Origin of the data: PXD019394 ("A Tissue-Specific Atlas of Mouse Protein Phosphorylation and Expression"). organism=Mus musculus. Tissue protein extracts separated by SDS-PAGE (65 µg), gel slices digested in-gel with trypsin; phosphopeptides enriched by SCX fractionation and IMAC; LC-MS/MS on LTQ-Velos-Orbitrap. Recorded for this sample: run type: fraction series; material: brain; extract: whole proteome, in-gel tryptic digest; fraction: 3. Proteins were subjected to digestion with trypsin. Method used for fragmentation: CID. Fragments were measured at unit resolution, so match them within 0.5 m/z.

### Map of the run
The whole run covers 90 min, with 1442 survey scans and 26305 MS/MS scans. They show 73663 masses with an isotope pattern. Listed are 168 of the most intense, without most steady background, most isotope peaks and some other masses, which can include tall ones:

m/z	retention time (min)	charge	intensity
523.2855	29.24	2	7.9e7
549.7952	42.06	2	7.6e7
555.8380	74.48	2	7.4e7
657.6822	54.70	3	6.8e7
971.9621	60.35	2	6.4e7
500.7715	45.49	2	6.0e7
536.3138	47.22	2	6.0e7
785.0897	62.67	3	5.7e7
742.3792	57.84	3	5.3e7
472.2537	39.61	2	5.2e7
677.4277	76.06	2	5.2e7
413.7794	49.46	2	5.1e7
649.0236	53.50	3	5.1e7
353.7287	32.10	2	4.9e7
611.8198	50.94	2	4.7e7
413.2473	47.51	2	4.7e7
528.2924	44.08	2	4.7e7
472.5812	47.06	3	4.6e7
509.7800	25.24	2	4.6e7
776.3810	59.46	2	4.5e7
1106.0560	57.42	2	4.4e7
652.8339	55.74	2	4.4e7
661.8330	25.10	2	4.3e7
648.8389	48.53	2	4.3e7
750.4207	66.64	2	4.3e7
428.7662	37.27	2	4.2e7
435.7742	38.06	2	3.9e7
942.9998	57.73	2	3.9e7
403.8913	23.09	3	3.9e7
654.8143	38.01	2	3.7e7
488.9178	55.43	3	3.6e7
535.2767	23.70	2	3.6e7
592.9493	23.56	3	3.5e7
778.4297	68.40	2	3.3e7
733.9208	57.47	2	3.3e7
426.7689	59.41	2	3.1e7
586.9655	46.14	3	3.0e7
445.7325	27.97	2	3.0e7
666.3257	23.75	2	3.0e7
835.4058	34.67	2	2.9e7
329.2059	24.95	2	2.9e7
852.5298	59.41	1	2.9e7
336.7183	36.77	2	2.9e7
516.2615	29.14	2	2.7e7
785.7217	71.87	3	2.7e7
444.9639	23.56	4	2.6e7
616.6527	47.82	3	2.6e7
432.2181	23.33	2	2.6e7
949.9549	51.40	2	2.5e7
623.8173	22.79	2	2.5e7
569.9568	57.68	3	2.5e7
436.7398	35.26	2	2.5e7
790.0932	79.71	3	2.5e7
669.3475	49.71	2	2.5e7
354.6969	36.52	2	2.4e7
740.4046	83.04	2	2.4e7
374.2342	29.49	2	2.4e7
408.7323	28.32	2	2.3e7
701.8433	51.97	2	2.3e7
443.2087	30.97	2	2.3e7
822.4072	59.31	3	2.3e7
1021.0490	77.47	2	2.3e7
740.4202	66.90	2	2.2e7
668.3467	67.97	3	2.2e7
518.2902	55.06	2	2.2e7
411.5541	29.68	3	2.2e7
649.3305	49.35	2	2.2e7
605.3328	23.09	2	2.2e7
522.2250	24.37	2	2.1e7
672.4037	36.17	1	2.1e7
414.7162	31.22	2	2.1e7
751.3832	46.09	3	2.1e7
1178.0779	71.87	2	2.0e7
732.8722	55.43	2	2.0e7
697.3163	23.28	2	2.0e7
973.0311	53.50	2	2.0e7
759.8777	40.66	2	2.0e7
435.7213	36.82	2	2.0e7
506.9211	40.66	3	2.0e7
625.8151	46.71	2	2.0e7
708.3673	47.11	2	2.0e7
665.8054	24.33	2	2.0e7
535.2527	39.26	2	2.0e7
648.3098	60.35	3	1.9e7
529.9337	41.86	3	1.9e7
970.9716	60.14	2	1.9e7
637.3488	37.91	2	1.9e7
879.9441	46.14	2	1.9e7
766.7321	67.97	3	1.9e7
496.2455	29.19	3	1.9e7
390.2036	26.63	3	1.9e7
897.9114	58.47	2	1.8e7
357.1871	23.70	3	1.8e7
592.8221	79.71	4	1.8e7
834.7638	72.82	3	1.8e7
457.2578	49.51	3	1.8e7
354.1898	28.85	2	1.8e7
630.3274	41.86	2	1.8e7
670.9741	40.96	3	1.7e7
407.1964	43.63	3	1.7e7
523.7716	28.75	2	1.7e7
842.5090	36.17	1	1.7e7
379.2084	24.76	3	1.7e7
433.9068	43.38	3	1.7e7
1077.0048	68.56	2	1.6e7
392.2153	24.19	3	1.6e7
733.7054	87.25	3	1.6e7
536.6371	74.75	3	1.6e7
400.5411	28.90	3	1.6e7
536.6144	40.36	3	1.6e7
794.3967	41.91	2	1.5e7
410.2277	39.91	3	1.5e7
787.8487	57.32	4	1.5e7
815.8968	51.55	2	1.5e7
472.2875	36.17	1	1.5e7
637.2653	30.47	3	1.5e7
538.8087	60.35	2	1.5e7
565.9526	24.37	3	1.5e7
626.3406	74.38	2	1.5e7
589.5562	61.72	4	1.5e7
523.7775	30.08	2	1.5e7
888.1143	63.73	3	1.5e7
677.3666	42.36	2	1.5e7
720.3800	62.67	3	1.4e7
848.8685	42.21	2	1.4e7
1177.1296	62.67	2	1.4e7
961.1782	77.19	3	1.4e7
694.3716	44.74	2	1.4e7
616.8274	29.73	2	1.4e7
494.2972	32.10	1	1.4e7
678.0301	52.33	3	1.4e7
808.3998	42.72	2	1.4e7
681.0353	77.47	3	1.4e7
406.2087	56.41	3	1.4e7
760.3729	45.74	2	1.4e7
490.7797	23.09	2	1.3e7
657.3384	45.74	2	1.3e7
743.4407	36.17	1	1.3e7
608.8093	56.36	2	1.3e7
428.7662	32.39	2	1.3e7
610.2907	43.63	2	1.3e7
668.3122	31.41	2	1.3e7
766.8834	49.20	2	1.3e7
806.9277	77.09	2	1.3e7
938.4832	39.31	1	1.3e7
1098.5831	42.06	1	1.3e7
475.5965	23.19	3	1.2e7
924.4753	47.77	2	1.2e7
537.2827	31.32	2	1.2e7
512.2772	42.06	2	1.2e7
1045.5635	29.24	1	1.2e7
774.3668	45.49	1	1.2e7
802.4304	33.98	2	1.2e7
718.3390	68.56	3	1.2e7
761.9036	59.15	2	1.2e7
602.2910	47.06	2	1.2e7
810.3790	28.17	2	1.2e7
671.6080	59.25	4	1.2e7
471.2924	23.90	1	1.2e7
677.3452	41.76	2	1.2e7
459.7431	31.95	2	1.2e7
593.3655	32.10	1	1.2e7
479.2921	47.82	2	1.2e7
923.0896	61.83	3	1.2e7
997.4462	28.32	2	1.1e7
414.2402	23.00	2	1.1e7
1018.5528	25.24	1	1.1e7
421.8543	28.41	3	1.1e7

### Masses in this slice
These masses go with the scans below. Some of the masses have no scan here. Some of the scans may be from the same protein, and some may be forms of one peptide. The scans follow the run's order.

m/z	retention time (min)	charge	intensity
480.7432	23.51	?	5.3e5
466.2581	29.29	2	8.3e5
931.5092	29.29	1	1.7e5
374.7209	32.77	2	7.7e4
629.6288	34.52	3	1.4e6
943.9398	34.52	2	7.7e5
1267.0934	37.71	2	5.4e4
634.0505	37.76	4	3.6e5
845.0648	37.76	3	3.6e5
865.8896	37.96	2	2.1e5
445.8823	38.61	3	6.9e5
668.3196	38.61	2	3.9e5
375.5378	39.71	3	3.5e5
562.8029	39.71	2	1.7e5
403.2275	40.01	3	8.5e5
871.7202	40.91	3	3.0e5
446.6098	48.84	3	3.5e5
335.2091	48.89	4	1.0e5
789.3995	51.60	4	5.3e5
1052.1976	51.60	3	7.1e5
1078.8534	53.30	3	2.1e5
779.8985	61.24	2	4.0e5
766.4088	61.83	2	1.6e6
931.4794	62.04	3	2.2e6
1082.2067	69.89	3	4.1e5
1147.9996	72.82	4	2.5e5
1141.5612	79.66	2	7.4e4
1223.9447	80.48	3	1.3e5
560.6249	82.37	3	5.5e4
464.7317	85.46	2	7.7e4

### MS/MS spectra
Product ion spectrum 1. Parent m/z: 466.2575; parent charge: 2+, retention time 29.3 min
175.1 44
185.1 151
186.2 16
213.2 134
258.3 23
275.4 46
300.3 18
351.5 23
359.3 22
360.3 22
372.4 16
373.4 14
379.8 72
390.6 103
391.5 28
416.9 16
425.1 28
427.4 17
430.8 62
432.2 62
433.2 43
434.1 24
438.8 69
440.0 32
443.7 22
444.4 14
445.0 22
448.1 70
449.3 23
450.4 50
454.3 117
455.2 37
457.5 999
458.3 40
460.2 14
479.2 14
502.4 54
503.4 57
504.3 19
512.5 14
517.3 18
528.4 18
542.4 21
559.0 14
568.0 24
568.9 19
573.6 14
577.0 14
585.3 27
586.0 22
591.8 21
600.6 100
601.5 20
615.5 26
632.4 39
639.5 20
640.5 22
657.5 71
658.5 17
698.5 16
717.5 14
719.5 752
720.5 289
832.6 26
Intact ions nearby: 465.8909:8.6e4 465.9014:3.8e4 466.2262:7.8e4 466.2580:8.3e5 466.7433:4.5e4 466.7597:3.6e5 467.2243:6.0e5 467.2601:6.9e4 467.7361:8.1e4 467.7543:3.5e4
Ions assigned: y_2 = 275.4 | y_4 = 503.4 | y_5 = 632.4 | y_6 = 719.5 | y_7 = 832.6 | b_2 = 213.2 | b_5 = 542.4 | b_6 = 657.5 | y_2-NH3 = 258.3 | a_2 = 185.1 | prec-H2O++ = 457.5 | y_4 isotope = 504.3 | b_6 isotope = 658.5 | y_6 isotope = 720.5
Peptide call: VLSELDQK (confidence 99%)

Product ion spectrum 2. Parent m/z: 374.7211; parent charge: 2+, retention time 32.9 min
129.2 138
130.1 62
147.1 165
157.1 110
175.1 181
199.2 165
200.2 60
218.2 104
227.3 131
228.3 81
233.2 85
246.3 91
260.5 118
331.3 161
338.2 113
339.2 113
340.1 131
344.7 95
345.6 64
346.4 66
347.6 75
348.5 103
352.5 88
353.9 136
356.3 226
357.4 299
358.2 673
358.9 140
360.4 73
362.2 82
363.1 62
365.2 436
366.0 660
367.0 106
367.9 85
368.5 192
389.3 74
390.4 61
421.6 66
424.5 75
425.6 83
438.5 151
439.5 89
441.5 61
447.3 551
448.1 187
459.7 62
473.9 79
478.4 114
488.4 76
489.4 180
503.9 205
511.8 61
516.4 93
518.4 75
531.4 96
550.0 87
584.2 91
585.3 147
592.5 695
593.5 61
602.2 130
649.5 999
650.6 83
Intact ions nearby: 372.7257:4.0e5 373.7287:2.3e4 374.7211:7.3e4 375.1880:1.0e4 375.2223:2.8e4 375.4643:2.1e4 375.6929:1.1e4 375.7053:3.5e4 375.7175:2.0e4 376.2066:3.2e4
Ions assigned: y_1 = 147.1 | y_2 = 218.2 | y_3 = 331.3 | y_4 = 478.4 | y_5 = 592.5 | y_6 = 649.5 | b_2 = 157.1 | b_5 = 531.4 | b_6-NH3 = 585.3 | a_2 or y_1-H2O = 129.2 | prec-H2O++ = 366.0 | y_5 isotope = 593.5 | y_6 isotope = 650.6
Peptide call: VGNFLAK (confidence 99%)

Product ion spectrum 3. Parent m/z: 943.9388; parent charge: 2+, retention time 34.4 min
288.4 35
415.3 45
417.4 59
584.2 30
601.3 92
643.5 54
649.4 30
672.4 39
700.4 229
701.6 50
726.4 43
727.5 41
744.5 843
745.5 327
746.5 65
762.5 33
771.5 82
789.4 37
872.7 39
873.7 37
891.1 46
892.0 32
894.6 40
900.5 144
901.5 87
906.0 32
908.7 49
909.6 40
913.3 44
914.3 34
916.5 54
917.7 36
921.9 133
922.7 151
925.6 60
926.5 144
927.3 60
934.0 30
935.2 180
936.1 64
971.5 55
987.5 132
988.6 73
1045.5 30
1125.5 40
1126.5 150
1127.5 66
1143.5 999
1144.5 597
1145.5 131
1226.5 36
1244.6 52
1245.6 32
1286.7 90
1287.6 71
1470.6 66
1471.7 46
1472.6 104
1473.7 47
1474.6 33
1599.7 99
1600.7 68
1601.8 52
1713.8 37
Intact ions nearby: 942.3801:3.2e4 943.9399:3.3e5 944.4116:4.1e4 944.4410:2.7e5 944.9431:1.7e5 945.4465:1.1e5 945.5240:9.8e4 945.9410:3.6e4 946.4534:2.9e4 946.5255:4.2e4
Ions assigned: y_2 = 288.4 | y_3 = 417.4 | y_5 = 643.5 | y_6 = 744.5 | y_8 = 916.5 | y_9 = 987.5 | y_12 = 1286.7 | y_14 = 1472.6 | b_3 = 415.3 | b_5 = 601.3 | b_6 = 672.4 | b_7 = 771.5 | b_8 = 900.5 | b_9 = 971.5 | b_11 = 1143.5 | b_12 = 1244.6 | b_14 = 1470.6 | b_15 = 1599.7 | y_6-H2O = 726.4 | y_16-NH3 = 1713.8 | b_5-NH3 = 584.2 | b_11-H2O = 1125.5 | b_11-NH3 = 1126.5 | b_12-H2O = 1226.5 | prec-H2O++ = 935.2 | y_6 isotope = 745.5 | b_8 isotope = 901.5 | y_8 isotope = 917.7 | y_9 isotope = 988.6 | b_11-NH3 isotope = 1127.5 | b_11 isotope = 1144.5 | b_12 isotope = 1245.6 | y_12 isotope = 1287.6 | b_14 isotope = 1471.7 | y_14 isotope = 1473.7 | b_15 isotope = 1600.7
Peptide call: REEGEAVEAGDTPEELR (confidence 99%)

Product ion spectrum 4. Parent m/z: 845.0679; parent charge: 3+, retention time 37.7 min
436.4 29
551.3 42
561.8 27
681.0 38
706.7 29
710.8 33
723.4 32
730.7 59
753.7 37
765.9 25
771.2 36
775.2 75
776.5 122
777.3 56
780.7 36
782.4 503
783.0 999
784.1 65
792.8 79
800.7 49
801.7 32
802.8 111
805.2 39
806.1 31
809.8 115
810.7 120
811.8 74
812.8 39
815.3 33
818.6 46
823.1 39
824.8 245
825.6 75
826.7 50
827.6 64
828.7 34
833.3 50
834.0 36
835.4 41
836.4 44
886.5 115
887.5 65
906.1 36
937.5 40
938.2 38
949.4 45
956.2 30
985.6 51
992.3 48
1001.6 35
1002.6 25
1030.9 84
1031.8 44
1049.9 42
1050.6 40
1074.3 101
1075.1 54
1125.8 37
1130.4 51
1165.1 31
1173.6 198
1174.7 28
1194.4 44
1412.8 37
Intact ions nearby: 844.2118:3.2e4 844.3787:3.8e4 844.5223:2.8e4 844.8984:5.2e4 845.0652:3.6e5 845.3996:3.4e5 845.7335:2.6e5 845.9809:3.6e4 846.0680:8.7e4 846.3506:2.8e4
Ions assigned: y_5 = 551.3 | y_8 = 886.5 | y_18++ = 937.5 | y_20++ = 1030.9 | y_21++ = 1074.3 | y_23+++ = 782.4 | b_17++ = 824.8 | b_18++ = 906.1 | y_23-H2O+++ = 776.5 | y_8 isotope = 887.5
Peptide call: TSPTSGEGTRPGGIIHVYGDDSSDK (confidence 99%)

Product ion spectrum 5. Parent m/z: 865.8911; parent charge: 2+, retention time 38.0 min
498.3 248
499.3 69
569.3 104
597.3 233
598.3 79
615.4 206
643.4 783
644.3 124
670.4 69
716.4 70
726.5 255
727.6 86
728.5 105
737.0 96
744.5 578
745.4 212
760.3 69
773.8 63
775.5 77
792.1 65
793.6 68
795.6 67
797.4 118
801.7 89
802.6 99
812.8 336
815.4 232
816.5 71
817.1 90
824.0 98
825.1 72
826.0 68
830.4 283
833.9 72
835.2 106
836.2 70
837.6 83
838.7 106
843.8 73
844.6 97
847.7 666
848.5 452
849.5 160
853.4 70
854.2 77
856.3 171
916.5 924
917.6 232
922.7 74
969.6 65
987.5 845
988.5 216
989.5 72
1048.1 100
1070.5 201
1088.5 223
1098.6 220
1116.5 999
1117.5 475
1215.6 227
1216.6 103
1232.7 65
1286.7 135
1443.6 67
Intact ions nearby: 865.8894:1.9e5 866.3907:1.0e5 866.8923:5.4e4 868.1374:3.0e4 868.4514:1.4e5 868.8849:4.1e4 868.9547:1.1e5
Compared with scan 3, the neutral mass is about 156.10 Da lighter. The peaks in common include that scan's y_5, y_6, y_8, y_9 and y_12. Moved by the same mass: that scan's b_7 to 615.4 (b_6 here), b_9 to 815.4 (b_8 here), b_12 to 1088.5 (b_11 here), b_15 to 1443.6 (b_14 here).
Ions assigned: y_5 = 643.4 | y_6 = 744.5 | y_8 = 916.5 | y_9 = 987.5 | y_10 = 1116.5 | y_11 = 1215.6 | y_12 = 1286.7 | y_14++ = 737.0 | b_6 = 615.4 | b_8 = 815.4 | b_11 = 1088.5 | b_14 = 1443.6 | y_10-H2O = 1098.6 | b_5-H2O = 498.3 | b_6-H2O = 597.3 | b_8-H2O = 797.4 | b_11-H2O = 1070.5 | a_7 = 716.4 | y_6-H2O or b_7-H2O = 726.5 | b_5-H2O isotope = 499.3 | y_5 isotope = 644.3 | y_6 isotope = 745.4 | b_8 isotope = 816.5 | y_8 isotope = 917.6 | y_9 isotope = 988.5 | y_10 isotope = 1117.5 | y_11 isotope = 1216.6
Peptide call: EEGEAVEAGDTPEELR (confidence 99%)

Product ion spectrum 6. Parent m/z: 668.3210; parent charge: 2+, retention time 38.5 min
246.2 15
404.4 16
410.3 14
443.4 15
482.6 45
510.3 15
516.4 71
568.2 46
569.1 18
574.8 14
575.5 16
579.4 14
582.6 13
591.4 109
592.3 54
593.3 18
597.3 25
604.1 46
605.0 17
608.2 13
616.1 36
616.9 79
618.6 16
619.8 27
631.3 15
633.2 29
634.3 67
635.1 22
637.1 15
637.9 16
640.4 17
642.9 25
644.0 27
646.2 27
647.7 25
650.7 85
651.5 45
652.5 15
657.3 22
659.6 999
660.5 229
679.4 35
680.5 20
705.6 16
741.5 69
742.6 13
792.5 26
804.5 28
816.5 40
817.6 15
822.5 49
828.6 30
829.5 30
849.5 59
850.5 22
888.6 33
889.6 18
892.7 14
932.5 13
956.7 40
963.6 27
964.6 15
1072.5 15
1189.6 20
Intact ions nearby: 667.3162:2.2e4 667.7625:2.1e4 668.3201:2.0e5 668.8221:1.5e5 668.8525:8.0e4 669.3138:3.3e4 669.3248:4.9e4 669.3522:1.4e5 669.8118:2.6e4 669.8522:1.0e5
Ions assigned: y_6 = 679.4 | y_7 = 816.5 | y_8 = 963.6 | b_6 = 657.3 | b_7 = 804.5 | prec-H2O++ = 659.6 | y_6 isotope = 680.5 | y_7 isotope = 817.6 | y_8 isotope = 964.6
Peptide call: EAGDFHFQSAVK (confidence 99%)

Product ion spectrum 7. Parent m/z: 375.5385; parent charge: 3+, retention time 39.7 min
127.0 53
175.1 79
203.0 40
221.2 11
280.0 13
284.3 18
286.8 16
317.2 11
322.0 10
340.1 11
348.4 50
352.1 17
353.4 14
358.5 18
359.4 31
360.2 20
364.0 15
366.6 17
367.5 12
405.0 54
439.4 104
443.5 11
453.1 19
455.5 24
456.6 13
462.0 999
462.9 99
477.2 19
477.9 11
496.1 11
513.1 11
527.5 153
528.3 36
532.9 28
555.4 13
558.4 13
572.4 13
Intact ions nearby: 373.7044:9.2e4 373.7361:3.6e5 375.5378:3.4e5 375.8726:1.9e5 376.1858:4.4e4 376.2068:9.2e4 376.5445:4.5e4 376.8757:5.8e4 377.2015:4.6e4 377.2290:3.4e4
Ions assigned: y_6++ = 348.4 | y_7++ = 405.0 | y_8++ = 462.0 | y_9++ = 527.5 | b_2 = 203.0
Peptide call: AMNLHVGNLR (confidence 90%)

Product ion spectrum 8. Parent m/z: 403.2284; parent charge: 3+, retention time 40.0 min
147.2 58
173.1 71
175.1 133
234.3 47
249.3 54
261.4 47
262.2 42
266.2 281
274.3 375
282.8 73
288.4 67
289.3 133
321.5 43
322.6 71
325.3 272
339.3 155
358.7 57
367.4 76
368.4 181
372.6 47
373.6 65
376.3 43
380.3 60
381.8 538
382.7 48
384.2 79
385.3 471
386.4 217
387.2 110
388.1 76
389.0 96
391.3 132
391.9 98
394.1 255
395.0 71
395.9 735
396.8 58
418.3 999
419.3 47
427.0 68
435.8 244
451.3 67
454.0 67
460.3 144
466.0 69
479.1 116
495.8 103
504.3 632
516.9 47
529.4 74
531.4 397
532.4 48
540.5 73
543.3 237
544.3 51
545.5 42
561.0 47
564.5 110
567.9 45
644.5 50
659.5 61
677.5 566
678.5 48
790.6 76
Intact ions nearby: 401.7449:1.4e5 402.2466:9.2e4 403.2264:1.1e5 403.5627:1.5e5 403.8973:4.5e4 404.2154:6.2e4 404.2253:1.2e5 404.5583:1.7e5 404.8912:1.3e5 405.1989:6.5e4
Ions assigned: y_1 = 147.2 | y_2 = 234.3 | y_4++ = 266.2 | y_5 = 644.5 | y_9++ = 540.5 | b_5 = 564.5 | b_5++ = 282.8 | b_6 = 677.5 | b_6++ = 339.3 | b_4-H2O = 418.3 | y_4 or b_9++ = 531.4 | b_4-H2O isotope = 419.3 | b_6 isotope = 678.5
Peptide call: KAVHKIC[+57.0215]HSK (confidence 98%)

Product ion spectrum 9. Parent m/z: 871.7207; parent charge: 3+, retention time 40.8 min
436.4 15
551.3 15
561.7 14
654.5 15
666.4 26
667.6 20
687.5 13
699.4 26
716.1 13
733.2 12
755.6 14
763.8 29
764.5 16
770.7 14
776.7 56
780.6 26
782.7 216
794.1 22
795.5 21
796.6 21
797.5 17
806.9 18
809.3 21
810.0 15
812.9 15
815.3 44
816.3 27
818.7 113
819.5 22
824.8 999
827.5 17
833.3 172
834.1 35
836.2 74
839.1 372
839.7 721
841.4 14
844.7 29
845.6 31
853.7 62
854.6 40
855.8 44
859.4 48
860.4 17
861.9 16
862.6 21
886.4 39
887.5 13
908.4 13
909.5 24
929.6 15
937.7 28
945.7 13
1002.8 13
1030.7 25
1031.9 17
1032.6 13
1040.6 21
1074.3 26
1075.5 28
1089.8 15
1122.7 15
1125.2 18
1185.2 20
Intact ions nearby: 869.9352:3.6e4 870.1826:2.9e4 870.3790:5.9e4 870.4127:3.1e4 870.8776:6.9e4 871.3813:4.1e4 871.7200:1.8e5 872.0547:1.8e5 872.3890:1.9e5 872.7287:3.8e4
Compared with scan 4, the neutral mass is about 79.96 Da heavier. Shared peaks include scan 4's y_8, y_20++, y_21++ and y_23+++.
Ions assigned: y_8 = 886.4 | y_15++ = 780.6 | y_20++ = 1030.7 | y_21++ = 1074.3 | y_23+++ = 782.7 | b_21-H3PO4++ = 1040.6 | b_24-H3PO4++ = 1185.2 | prec-H3PO4+++ = 839.1 | y_8 isotope = 887.5
Peptide call: TS[+79.9663]PTSGEGTRPGGIIHVYGDDSSDK (confidence 75%); else T[+79.9663]SPTSGEGTRPGGIIHVYGDDSSDK (confidence 10%); else TSPTS[+79.9663]GEGTRPGGIIHVYGDDSSDK (confidence 5%)
The site of the modification is ambiguous.

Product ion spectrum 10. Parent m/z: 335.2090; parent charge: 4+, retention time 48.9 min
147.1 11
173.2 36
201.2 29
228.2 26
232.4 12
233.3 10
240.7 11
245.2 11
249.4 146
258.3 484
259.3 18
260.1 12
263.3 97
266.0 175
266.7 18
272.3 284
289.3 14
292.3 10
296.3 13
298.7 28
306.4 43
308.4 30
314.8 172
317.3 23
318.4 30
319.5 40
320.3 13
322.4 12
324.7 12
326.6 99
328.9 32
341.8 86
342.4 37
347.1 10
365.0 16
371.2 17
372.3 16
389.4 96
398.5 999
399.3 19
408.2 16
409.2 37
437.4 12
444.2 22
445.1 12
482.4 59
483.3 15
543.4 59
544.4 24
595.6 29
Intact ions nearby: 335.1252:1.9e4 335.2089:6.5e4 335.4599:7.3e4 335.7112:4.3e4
Ions assigned: y_4 = 482.4 | y_5 = 595.6 | y_6++ = 341.8 | y_7++ = 398.5 | y_7+++ = 266.0 | b_4 = 444.2 | b_5 = 543.4 | b_5++ = 272.3 | b_6++ = 328.9 | y_7-H2O++ = 389.4 | y_4 isotope = 483.3 | b_5 isotope = 544.4
Peptide call: LKDSVLSLVHVK (confidence 98%)

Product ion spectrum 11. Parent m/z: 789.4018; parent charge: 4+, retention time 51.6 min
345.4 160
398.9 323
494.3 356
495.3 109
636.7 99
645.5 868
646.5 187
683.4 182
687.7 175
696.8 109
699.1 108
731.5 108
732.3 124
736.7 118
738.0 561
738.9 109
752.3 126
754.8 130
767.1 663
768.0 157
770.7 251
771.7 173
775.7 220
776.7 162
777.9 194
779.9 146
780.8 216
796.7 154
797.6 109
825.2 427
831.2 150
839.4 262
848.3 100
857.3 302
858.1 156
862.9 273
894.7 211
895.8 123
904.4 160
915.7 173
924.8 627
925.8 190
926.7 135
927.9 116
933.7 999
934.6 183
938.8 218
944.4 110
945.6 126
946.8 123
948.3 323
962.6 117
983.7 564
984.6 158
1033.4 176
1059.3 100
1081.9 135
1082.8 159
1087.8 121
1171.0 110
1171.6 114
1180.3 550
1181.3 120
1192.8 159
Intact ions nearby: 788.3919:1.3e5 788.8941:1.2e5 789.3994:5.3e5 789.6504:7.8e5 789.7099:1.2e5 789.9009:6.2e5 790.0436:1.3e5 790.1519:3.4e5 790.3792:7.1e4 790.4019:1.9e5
Ions assigned: y_3 = 345.4 | y_7 = 796.7 | y_7++ = 398.9 | y_8 = 924.8 | y_12 = 1192.8 | y_13++ = 645.5 | y_22+++ = 738.0 | y_23+++ = 767.1 | y_25+++ = 825.2 | b_8 = 683.4 | b_9 = 770.7 | b_11 = 944.4 | b_20++ = 933.7 | b_23++ = 1059.3 | b_24++ = 1087.8 | b_26++ = 1180.3 | y_8 isotope = 925.8
Peptide call: GAAAADLLSSSPESQHGGTQPPGGGQPLLQPTK (confidence 99%)

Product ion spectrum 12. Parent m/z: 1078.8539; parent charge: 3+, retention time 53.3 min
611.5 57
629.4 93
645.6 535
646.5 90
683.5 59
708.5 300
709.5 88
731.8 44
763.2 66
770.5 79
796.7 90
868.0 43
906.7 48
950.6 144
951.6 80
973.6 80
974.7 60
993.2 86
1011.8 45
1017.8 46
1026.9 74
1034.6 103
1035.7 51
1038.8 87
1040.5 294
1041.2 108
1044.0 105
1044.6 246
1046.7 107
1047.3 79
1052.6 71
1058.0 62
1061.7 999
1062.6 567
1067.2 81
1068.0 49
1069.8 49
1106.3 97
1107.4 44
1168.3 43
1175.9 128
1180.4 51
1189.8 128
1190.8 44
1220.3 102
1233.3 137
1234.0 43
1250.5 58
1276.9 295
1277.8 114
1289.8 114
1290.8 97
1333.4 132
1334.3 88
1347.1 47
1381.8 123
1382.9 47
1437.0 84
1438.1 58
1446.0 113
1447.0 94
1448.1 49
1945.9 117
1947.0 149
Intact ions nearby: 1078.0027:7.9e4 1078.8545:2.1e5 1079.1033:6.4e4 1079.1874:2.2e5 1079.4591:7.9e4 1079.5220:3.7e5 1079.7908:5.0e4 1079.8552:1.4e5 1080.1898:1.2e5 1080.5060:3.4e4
Relative to scan 11, the neutral mass is about 79.96 Da heavier. The peaks in common include scan 11's b_8, b_9, y_7 and y_13++. Shifted by that mass, divided by the ion's charge: scan 11's b_26++ to 1220.3.
Ions assigned: y_7 = 796.7 | y_10 = 1038.8 | y_13 = 1289.8 | y_13++ = 645.6 | y_20++ = 993.2 | y_21++ = 1058.0 | y_22++ = 1106.3 | y_23++ = 1189.8 | y_24++ = 1233.3 | y_25++ = 1276.9 | y_26++ = 1333.4 | b_8 = 683.5 | b_9 = 770.5 | b_13 = 1250.5 | b_20 = 1945.9 | b_26++ = 1220.3 | b_29++ = 1381.8 | b_30++ = 1446.0 | b_22-H2O++ = 1061.7 | prec-H3PO4+++ = 1046.7 | y_13 isotope = 1290.8 | b_20 isotope = 1947.0
Peptide call: GAAAADLLSSS[+79.9663]PESQHGGTQPPGGGQPLLQPTK (confidence 80%); else GAAAADLLSS[+79.9663]SPESQHGGTQPPGGGQPLLQPTK (confidence 5%)
The site of the modification is ambiguous.

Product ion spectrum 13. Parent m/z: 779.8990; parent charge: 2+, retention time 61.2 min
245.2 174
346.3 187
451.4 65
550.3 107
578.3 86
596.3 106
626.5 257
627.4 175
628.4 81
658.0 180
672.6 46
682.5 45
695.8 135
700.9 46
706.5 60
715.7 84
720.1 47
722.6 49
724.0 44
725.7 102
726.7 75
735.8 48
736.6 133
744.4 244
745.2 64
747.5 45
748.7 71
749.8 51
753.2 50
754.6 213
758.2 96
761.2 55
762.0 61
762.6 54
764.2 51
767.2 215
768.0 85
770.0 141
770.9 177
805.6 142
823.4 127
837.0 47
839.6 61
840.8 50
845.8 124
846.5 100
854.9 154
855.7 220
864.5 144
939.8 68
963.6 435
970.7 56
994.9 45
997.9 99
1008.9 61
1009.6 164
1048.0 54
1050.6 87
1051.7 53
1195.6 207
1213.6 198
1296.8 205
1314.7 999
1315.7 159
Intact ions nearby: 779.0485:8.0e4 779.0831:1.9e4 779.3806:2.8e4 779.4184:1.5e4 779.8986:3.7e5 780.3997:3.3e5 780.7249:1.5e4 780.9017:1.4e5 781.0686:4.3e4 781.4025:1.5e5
Ions assigned: y_2 = 245.2 | y_3 = 346.3 | y_5 = 596.3 | y_7 = 823.4 | y_8 = 1009.6 | b_4 = 451.4 | b_5 = 550.3 | b_7 = 864.5 | b_8 = 963.6 | b_9 = 1050.6 | b_10 = 1213.6 | b_11 = 1314.7 | b_11++ = 658.0 | y_5-H2O = 578.3 | b_7-H2O = 846.5 | b_10-H2O = 1195.6 | b_11-H2O = 1296.8 | y_12++ or b_6 = 736.6 | prec-H2O++ = 770.9 | b_9 isotope = 1051.7 | b_11 isotope = 1315.7
Peptide call: SHIIVWQVSYTPE (confidence 99%)

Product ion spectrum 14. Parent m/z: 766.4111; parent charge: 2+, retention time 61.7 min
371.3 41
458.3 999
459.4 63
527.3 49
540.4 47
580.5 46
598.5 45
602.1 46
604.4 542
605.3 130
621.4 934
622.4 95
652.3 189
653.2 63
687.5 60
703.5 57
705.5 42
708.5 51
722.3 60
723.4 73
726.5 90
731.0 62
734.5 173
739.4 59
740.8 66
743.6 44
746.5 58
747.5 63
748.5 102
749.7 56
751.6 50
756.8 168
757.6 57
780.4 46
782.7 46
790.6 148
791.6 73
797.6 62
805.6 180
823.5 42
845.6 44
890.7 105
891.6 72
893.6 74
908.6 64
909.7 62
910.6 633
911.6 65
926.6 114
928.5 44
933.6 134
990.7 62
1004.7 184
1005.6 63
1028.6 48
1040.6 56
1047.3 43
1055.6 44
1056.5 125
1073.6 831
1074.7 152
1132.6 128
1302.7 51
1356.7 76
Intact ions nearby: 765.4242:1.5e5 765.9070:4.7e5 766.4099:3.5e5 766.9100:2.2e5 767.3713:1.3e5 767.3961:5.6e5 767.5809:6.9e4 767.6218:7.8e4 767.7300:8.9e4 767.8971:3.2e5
Ions assigned: y_3 = 458.3 | y_4 = 621.4 | y_5 = 734.5 | y_6 = 805.6 | y_7 = 933.6 | y_8 = 1004.7 | y_9 = 1132.6 | y_11 = 1302.7 | y_11++ = 652.3 | b_5 = 527.3 | b_6 = 598.5 | b_7 = 726.5 | b_8 = 797.6 | b_9 = 910.6 | b_10 = 1073.6 | b_12 = 1356.7 | y_4-NH3 = 604.4 | b_7-H2O = 708.5 | b_8-NH3 = 780.4 | b_9-NH3 = 893.6 | b_10-H2O = 1055.6 | b_10-NH3 = 1056.5 | a_4 = 371.3 | prec-H2O++ = 756.8 | y_3 isotope = 459.4 | y_4-NH3 isotope = 605.3 | y_4 isotope = 622.4 | b_9 isotope = 911.6 | y_8 isotope = 1005.6 | b_10 isotope = 1074.7
Peptide call: VEGLQAQALYPWR isolated at M+1 (confidence 90%); else RAADIAEALYSVPR (confidence 5%)
More than one sequence is compatible with the scan.

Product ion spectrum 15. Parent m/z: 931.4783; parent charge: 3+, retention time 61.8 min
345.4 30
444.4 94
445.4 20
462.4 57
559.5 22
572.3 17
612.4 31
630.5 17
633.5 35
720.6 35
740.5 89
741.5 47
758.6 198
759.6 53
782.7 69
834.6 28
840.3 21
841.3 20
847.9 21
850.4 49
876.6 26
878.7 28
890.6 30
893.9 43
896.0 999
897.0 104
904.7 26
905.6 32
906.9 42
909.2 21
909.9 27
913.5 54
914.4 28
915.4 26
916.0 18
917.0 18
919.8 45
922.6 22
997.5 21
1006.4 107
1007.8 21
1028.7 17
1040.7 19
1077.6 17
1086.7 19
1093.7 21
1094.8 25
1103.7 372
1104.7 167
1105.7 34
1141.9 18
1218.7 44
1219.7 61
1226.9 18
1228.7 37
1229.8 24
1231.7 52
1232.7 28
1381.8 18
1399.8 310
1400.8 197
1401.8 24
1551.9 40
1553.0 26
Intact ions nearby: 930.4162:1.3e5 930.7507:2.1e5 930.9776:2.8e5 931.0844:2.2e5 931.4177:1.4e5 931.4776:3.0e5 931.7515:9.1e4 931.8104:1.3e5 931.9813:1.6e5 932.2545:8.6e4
Ions assigned: y_9 = 834.6 | y_22++ = 1006.4 | y_26++ = 1219.7 | b_15++ = 758.6
Peptide call: IQIPDSQPQSPGPLGSLSGVGSSGGLSNR (confidence 90%)

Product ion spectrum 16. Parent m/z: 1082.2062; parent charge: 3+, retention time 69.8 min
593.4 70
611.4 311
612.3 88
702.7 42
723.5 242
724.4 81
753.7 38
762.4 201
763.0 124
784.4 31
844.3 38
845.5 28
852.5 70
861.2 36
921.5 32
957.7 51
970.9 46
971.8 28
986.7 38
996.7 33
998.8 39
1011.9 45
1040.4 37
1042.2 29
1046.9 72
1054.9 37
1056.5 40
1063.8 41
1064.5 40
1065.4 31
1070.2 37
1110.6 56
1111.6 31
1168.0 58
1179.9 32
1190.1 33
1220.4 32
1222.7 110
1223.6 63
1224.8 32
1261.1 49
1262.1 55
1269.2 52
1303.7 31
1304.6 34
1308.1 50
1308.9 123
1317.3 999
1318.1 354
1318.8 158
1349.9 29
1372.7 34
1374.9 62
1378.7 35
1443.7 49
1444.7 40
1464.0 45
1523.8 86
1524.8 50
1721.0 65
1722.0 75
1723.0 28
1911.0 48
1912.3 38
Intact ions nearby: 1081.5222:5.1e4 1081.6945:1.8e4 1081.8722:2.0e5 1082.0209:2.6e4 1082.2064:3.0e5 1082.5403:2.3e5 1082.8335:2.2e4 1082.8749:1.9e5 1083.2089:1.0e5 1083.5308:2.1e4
Ions assigned: no ion series assigned
Peptide call: unassigned

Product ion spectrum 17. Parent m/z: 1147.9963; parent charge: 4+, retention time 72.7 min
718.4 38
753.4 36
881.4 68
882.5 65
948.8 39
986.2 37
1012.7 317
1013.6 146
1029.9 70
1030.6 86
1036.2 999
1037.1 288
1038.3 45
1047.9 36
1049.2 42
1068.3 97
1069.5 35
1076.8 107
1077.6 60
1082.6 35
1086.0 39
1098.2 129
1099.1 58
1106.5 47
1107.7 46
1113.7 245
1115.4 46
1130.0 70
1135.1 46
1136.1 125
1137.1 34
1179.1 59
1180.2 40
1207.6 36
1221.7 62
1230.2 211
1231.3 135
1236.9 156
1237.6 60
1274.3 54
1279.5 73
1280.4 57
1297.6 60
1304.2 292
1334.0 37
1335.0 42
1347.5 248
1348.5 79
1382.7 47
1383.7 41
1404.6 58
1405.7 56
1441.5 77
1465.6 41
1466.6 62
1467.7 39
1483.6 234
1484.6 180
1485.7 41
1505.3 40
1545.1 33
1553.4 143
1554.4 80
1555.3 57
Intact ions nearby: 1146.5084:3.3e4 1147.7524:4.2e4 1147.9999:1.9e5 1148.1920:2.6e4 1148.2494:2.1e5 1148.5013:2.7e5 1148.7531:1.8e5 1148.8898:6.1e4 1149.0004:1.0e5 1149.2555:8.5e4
Ions assigned: y_17++ = 1012.7 | y_18++ = 1076.8 | y_20++ = 1230.2 | y_22++ = 1347.5 | y_23++ = 1382.7 | y_26++ = 1553.4 | y_26+++ = 1036.2 | y_27+++ = 1098.2 | y_28+++ = 1136.1 | y_31+++ = 1236.9 | b_6 = 753.4 | b_7 = 881.4 | b_11 = 1297.6 | b_12 = 1483.6 | b_12-H2O = 1465.6 | b_12-NH3 = 1466.6 | b_12-NH3 isotope = 1467.7 | b_12 isotope = 1484.6
Peptide call: VDYPDYQSSQNWPEDASFC[+57.0215]FQPQQVLDTDQAEPFNEHR isolated at M+1 (confidence 45%); else VDYPDYQSSQNWPEDASFC[+57.0215]FQPQQVLDTDQAEPFN[+0.9840]EHR (confidence 15%); else VDYPDYQSSQNWPEDASFC[+57.0215]FQPQQVLDTDQ[+0.9840]AEPFNEHR (confidence 5%); else VDYPDYQSSQNWPEDASFC[+57.0215]FQPQ[+0.9840]QVLDTDQAEPFNEHR (confidence 5%)

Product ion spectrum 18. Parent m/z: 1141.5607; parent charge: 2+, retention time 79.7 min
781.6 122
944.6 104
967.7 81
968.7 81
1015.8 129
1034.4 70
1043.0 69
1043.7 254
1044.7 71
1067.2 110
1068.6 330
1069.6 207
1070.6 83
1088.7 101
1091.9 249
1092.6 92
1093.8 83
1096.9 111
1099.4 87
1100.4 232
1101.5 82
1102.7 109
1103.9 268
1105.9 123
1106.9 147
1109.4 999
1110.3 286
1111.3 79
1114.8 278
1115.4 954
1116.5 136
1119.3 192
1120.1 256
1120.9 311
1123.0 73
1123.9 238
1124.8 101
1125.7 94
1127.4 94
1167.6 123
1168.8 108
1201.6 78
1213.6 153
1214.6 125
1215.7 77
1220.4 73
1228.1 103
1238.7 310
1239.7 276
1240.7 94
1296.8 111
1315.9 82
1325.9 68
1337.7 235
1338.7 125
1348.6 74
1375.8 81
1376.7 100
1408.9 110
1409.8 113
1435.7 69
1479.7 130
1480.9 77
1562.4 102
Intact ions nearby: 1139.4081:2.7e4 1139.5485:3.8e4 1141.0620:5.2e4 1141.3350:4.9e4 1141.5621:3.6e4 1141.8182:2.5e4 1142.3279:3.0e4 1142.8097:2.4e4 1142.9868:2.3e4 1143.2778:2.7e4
Ions assigned: y_7 = 781.6 | y_8 = 967.7 | y_9 = 1068.6 | y_10 = 1167.6 | y_11 = 1238.7 | y_12 = 1337.7 | y_13 = 1408.9 | y_14 = 1479.7 | y_20++ = 1043.0 | b_10 = 944.6 | b_13 = 1213.6 | y_9 isotope = 1069.6 | y_10 isotope = 1168.8 | b_13 isotope = 1214.6 | y_11 isotope = 1239.7 | y_12 isotope = 1338.7 | y_13 isotope = 1409.8 | y_14 isotope = 1480.9
Peptide call: VPM[+15.9949]GSGQEAAVAVTWTEIFSGK isolated at M+1 (confidence 90%)

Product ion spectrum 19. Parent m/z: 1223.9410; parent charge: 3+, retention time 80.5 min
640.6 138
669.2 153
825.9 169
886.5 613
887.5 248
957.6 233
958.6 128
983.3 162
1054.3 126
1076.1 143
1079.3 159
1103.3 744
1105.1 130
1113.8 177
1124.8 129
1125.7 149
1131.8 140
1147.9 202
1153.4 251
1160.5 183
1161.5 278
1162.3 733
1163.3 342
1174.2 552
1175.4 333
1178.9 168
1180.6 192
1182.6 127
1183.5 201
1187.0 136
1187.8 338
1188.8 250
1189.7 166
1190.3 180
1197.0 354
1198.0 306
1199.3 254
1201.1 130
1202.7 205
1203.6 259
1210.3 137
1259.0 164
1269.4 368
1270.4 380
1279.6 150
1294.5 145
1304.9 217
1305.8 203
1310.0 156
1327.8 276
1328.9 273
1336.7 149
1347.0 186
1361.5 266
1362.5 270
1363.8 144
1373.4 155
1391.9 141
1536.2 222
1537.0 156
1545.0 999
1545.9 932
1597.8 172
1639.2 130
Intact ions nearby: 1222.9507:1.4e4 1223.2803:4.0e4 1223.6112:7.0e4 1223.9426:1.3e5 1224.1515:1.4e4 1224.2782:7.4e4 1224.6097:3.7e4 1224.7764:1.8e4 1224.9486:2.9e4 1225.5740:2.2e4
Ions assigned: y_9 = 886.5 | y_12 = 1125.7 | y_13 = 1182.6 | y_14 = 1279.6 | y_15 = 1336.7 | y_21++ = 983.3 | y_23++ = 1076.1 | y_25++ = 1162.3 | y_27++ = 1269.4 | y_28++ = 1304.9 | y_29++ = 1361.5 | y_33++ = 1545.0 | b_11 = 1131.8 | b_29++ = 1391.9 | y_10 or b_19-H2O++ = 957.6 | y_9 isotope = 887.5
Peptide call: FFVSVPGNVLATLN[+0.9840]GSVLDSPSEGPGPAAPAADAEGQK isolated at M+2 (confidence 75%)

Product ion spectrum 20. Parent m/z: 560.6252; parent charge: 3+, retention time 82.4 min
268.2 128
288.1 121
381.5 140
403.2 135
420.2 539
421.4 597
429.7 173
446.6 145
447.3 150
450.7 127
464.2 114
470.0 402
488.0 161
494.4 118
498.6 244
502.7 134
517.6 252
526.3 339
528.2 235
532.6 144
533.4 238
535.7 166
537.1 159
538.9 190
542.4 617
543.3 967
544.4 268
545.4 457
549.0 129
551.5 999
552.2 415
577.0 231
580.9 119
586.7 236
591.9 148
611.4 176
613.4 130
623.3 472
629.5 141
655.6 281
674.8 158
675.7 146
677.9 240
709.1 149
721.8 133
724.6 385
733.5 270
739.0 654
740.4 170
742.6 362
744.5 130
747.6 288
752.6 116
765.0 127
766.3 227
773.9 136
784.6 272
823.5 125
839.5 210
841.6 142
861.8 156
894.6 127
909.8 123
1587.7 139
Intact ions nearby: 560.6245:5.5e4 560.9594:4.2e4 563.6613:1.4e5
Ions assigned: y_4 = 552.2 | y_5 = 623.3 | y_6 = 752.6 | y_7 = 839.5 | y_7++ = 420.2 | y_8++ = 470.0 | y_9++ = 526.3 | y_10++ = 591.9 | y_13++ = 747.6 | b_5 = 498.6 | b_7 = 742.6 | b_8 = 841.6 | b_8++ = 421.4 | b_3-H2O = 268.2 | b_4-H2O = 381.5 | b_6-H2O = 611.4 | b_6 or b_12++ = 629.5
Peptide call: VSVIVMLVSEAEM[+15.9949]EK (confidence 99%)

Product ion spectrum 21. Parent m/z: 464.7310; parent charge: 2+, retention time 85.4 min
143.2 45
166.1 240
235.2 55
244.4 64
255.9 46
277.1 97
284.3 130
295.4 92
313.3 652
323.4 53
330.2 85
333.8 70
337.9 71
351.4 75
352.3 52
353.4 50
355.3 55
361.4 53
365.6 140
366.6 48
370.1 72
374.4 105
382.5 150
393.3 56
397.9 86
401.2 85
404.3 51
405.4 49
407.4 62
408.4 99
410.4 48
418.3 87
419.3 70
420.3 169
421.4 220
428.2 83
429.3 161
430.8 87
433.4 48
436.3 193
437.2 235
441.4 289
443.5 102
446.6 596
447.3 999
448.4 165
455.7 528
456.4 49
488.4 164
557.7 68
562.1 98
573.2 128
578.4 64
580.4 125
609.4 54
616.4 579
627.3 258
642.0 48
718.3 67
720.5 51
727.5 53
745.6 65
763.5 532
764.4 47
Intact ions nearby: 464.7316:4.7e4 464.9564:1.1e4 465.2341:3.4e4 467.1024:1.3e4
Ions assigned: y_1 = 166.1 | y_2 = 313.3 | y_3 = 441.4 | y_4 = 627.3 | b_4 = 488.4 | b_5 = 616.4 | b_6 = 763.5 | y_4-H2O = 609.4 | b_3-H2O = 284.3 | b_6-H2O = 745.6 | prec-H2O++ = 455.7 | b_6 isotope = 764.4
Peptide call: STIWQFF (confidence 95%)

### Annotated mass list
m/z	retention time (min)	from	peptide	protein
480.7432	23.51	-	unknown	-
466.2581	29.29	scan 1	VLSELDQK	Ptpn23
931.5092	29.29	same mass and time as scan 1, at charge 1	VLSELDQK	Ptpn23
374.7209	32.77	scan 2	VGNFLAK	Wdr81
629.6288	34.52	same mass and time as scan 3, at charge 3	REEGEAVEAGDTPEELR	Ptpn23
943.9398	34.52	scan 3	REEGEAVEAGDTPEELR	Ptpn23
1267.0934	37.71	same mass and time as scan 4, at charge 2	TSPTSGEGTRPGGIIHVYGDDSSDK	Mapk8ip3
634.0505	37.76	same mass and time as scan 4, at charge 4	TSPTSGEGTRPGGIIHVYGDDSSDK	Mapk8ip3
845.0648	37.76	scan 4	TSPTSGEGTRPGGIIHVYGDDSSDK	Mapk8ip3
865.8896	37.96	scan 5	EEGEAVEAGDTPEELR	Ptpn23
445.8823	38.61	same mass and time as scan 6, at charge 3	EAGDFHFQSAVK	Ptpn23
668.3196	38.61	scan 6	EAGDFHFQSAVK	Ptpn23
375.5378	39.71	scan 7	AMNLHVGNLR	Ptpn23
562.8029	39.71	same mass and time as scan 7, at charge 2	AMNLHVGNLR	Ptpn23
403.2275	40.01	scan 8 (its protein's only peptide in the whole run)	KAVHKIC[+57.0215]HSK	Scaf1 (rests on one peptide)
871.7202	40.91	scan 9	TS[+79.9663]PTSGEGTRPGGIIHVYGDDSSDK (site uncertain)	Mapk8ip3
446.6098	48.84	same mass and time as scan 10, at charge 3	LKDSVLSLVHVK	Mapk8ip3
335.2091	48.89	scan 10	LKDSVLSLVHVK	Mapk8ip3
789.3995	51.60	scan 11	GAAAADLLSSSPESQHGGTQPPGGGQPLLQPTK	Ptpn23
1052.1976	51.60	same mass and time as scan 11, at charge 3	GAAAADLLSSSPESQHGGTQPPGGGQPLLQPTK	Ptpn23
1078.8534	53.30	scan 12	GAAAADLLSSS[+79.9663]PESQHGGTQPPGGGQPLLQPTK (site uncertain)	Ptpn23
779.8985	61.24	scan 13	SHIIVWQVSYTPE	Mapk8ip3
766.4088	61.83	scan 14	VEGLQAQALYPWR isolated at M+1	-
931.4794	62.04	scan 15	IQIPDSQPQSPGPLGSLSGVGSSGGLSNR	Wdr81
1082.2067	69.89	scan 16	unknown	-
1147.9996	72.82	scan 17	VDYPDYQSSQNWPEDASFC[+57.0215]FQPQQVLDTDQAEPFNEHR isolated at M+1 (only a guess)	Map4, if the peptide is right
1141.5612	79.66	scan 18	VPM[+15.9949]GSGQEAAVAVTWTEIFSGK isolated at M+1	Ptpn23
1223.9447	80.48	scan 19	FFVSVPGNVLATLN[+0.9840]GSVLDSPSEGPGPAAPAADAEGQK isolated at M+2 (uncertain)	Mapk8ip3, if the peptide is right
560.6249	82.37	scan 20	VSVIVMLVSEAEM[+15.9949]EK	Ptpn23
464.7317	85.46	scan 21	STIWQFF	Mapk8ip3

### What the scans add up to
- Scans 1, 3, 5, 6, 7, 11, 12, 18 and 20: 8 peptides of Tyrosine-protein phosphatase non-receptor type 23 (Ptpn23, Q6PB44). These scans cover residues 16-27, 82-103, 520-529, 645-652, 733-749, 1169-1201 and 1338-1352 of its 1692 residues.
- Scans 2 and 15: 2 peptides of WD repeat-containing protein 81 (Wdr81, Q5ND34). These scans cover residues 733-739 and 1561-1589 of its 1934 residues.
- Scans 4, 9, 10, 13 and 21: 4 peptides of C-Jun-amino-terminal kinase-interacting protein 3 (Mapk8ip3, Q9ESN9). These scans cover residues 571-577, 999-1010, 1191-1215 and 1325-1337 of its 1337 residues. Scan 19 may belong here too.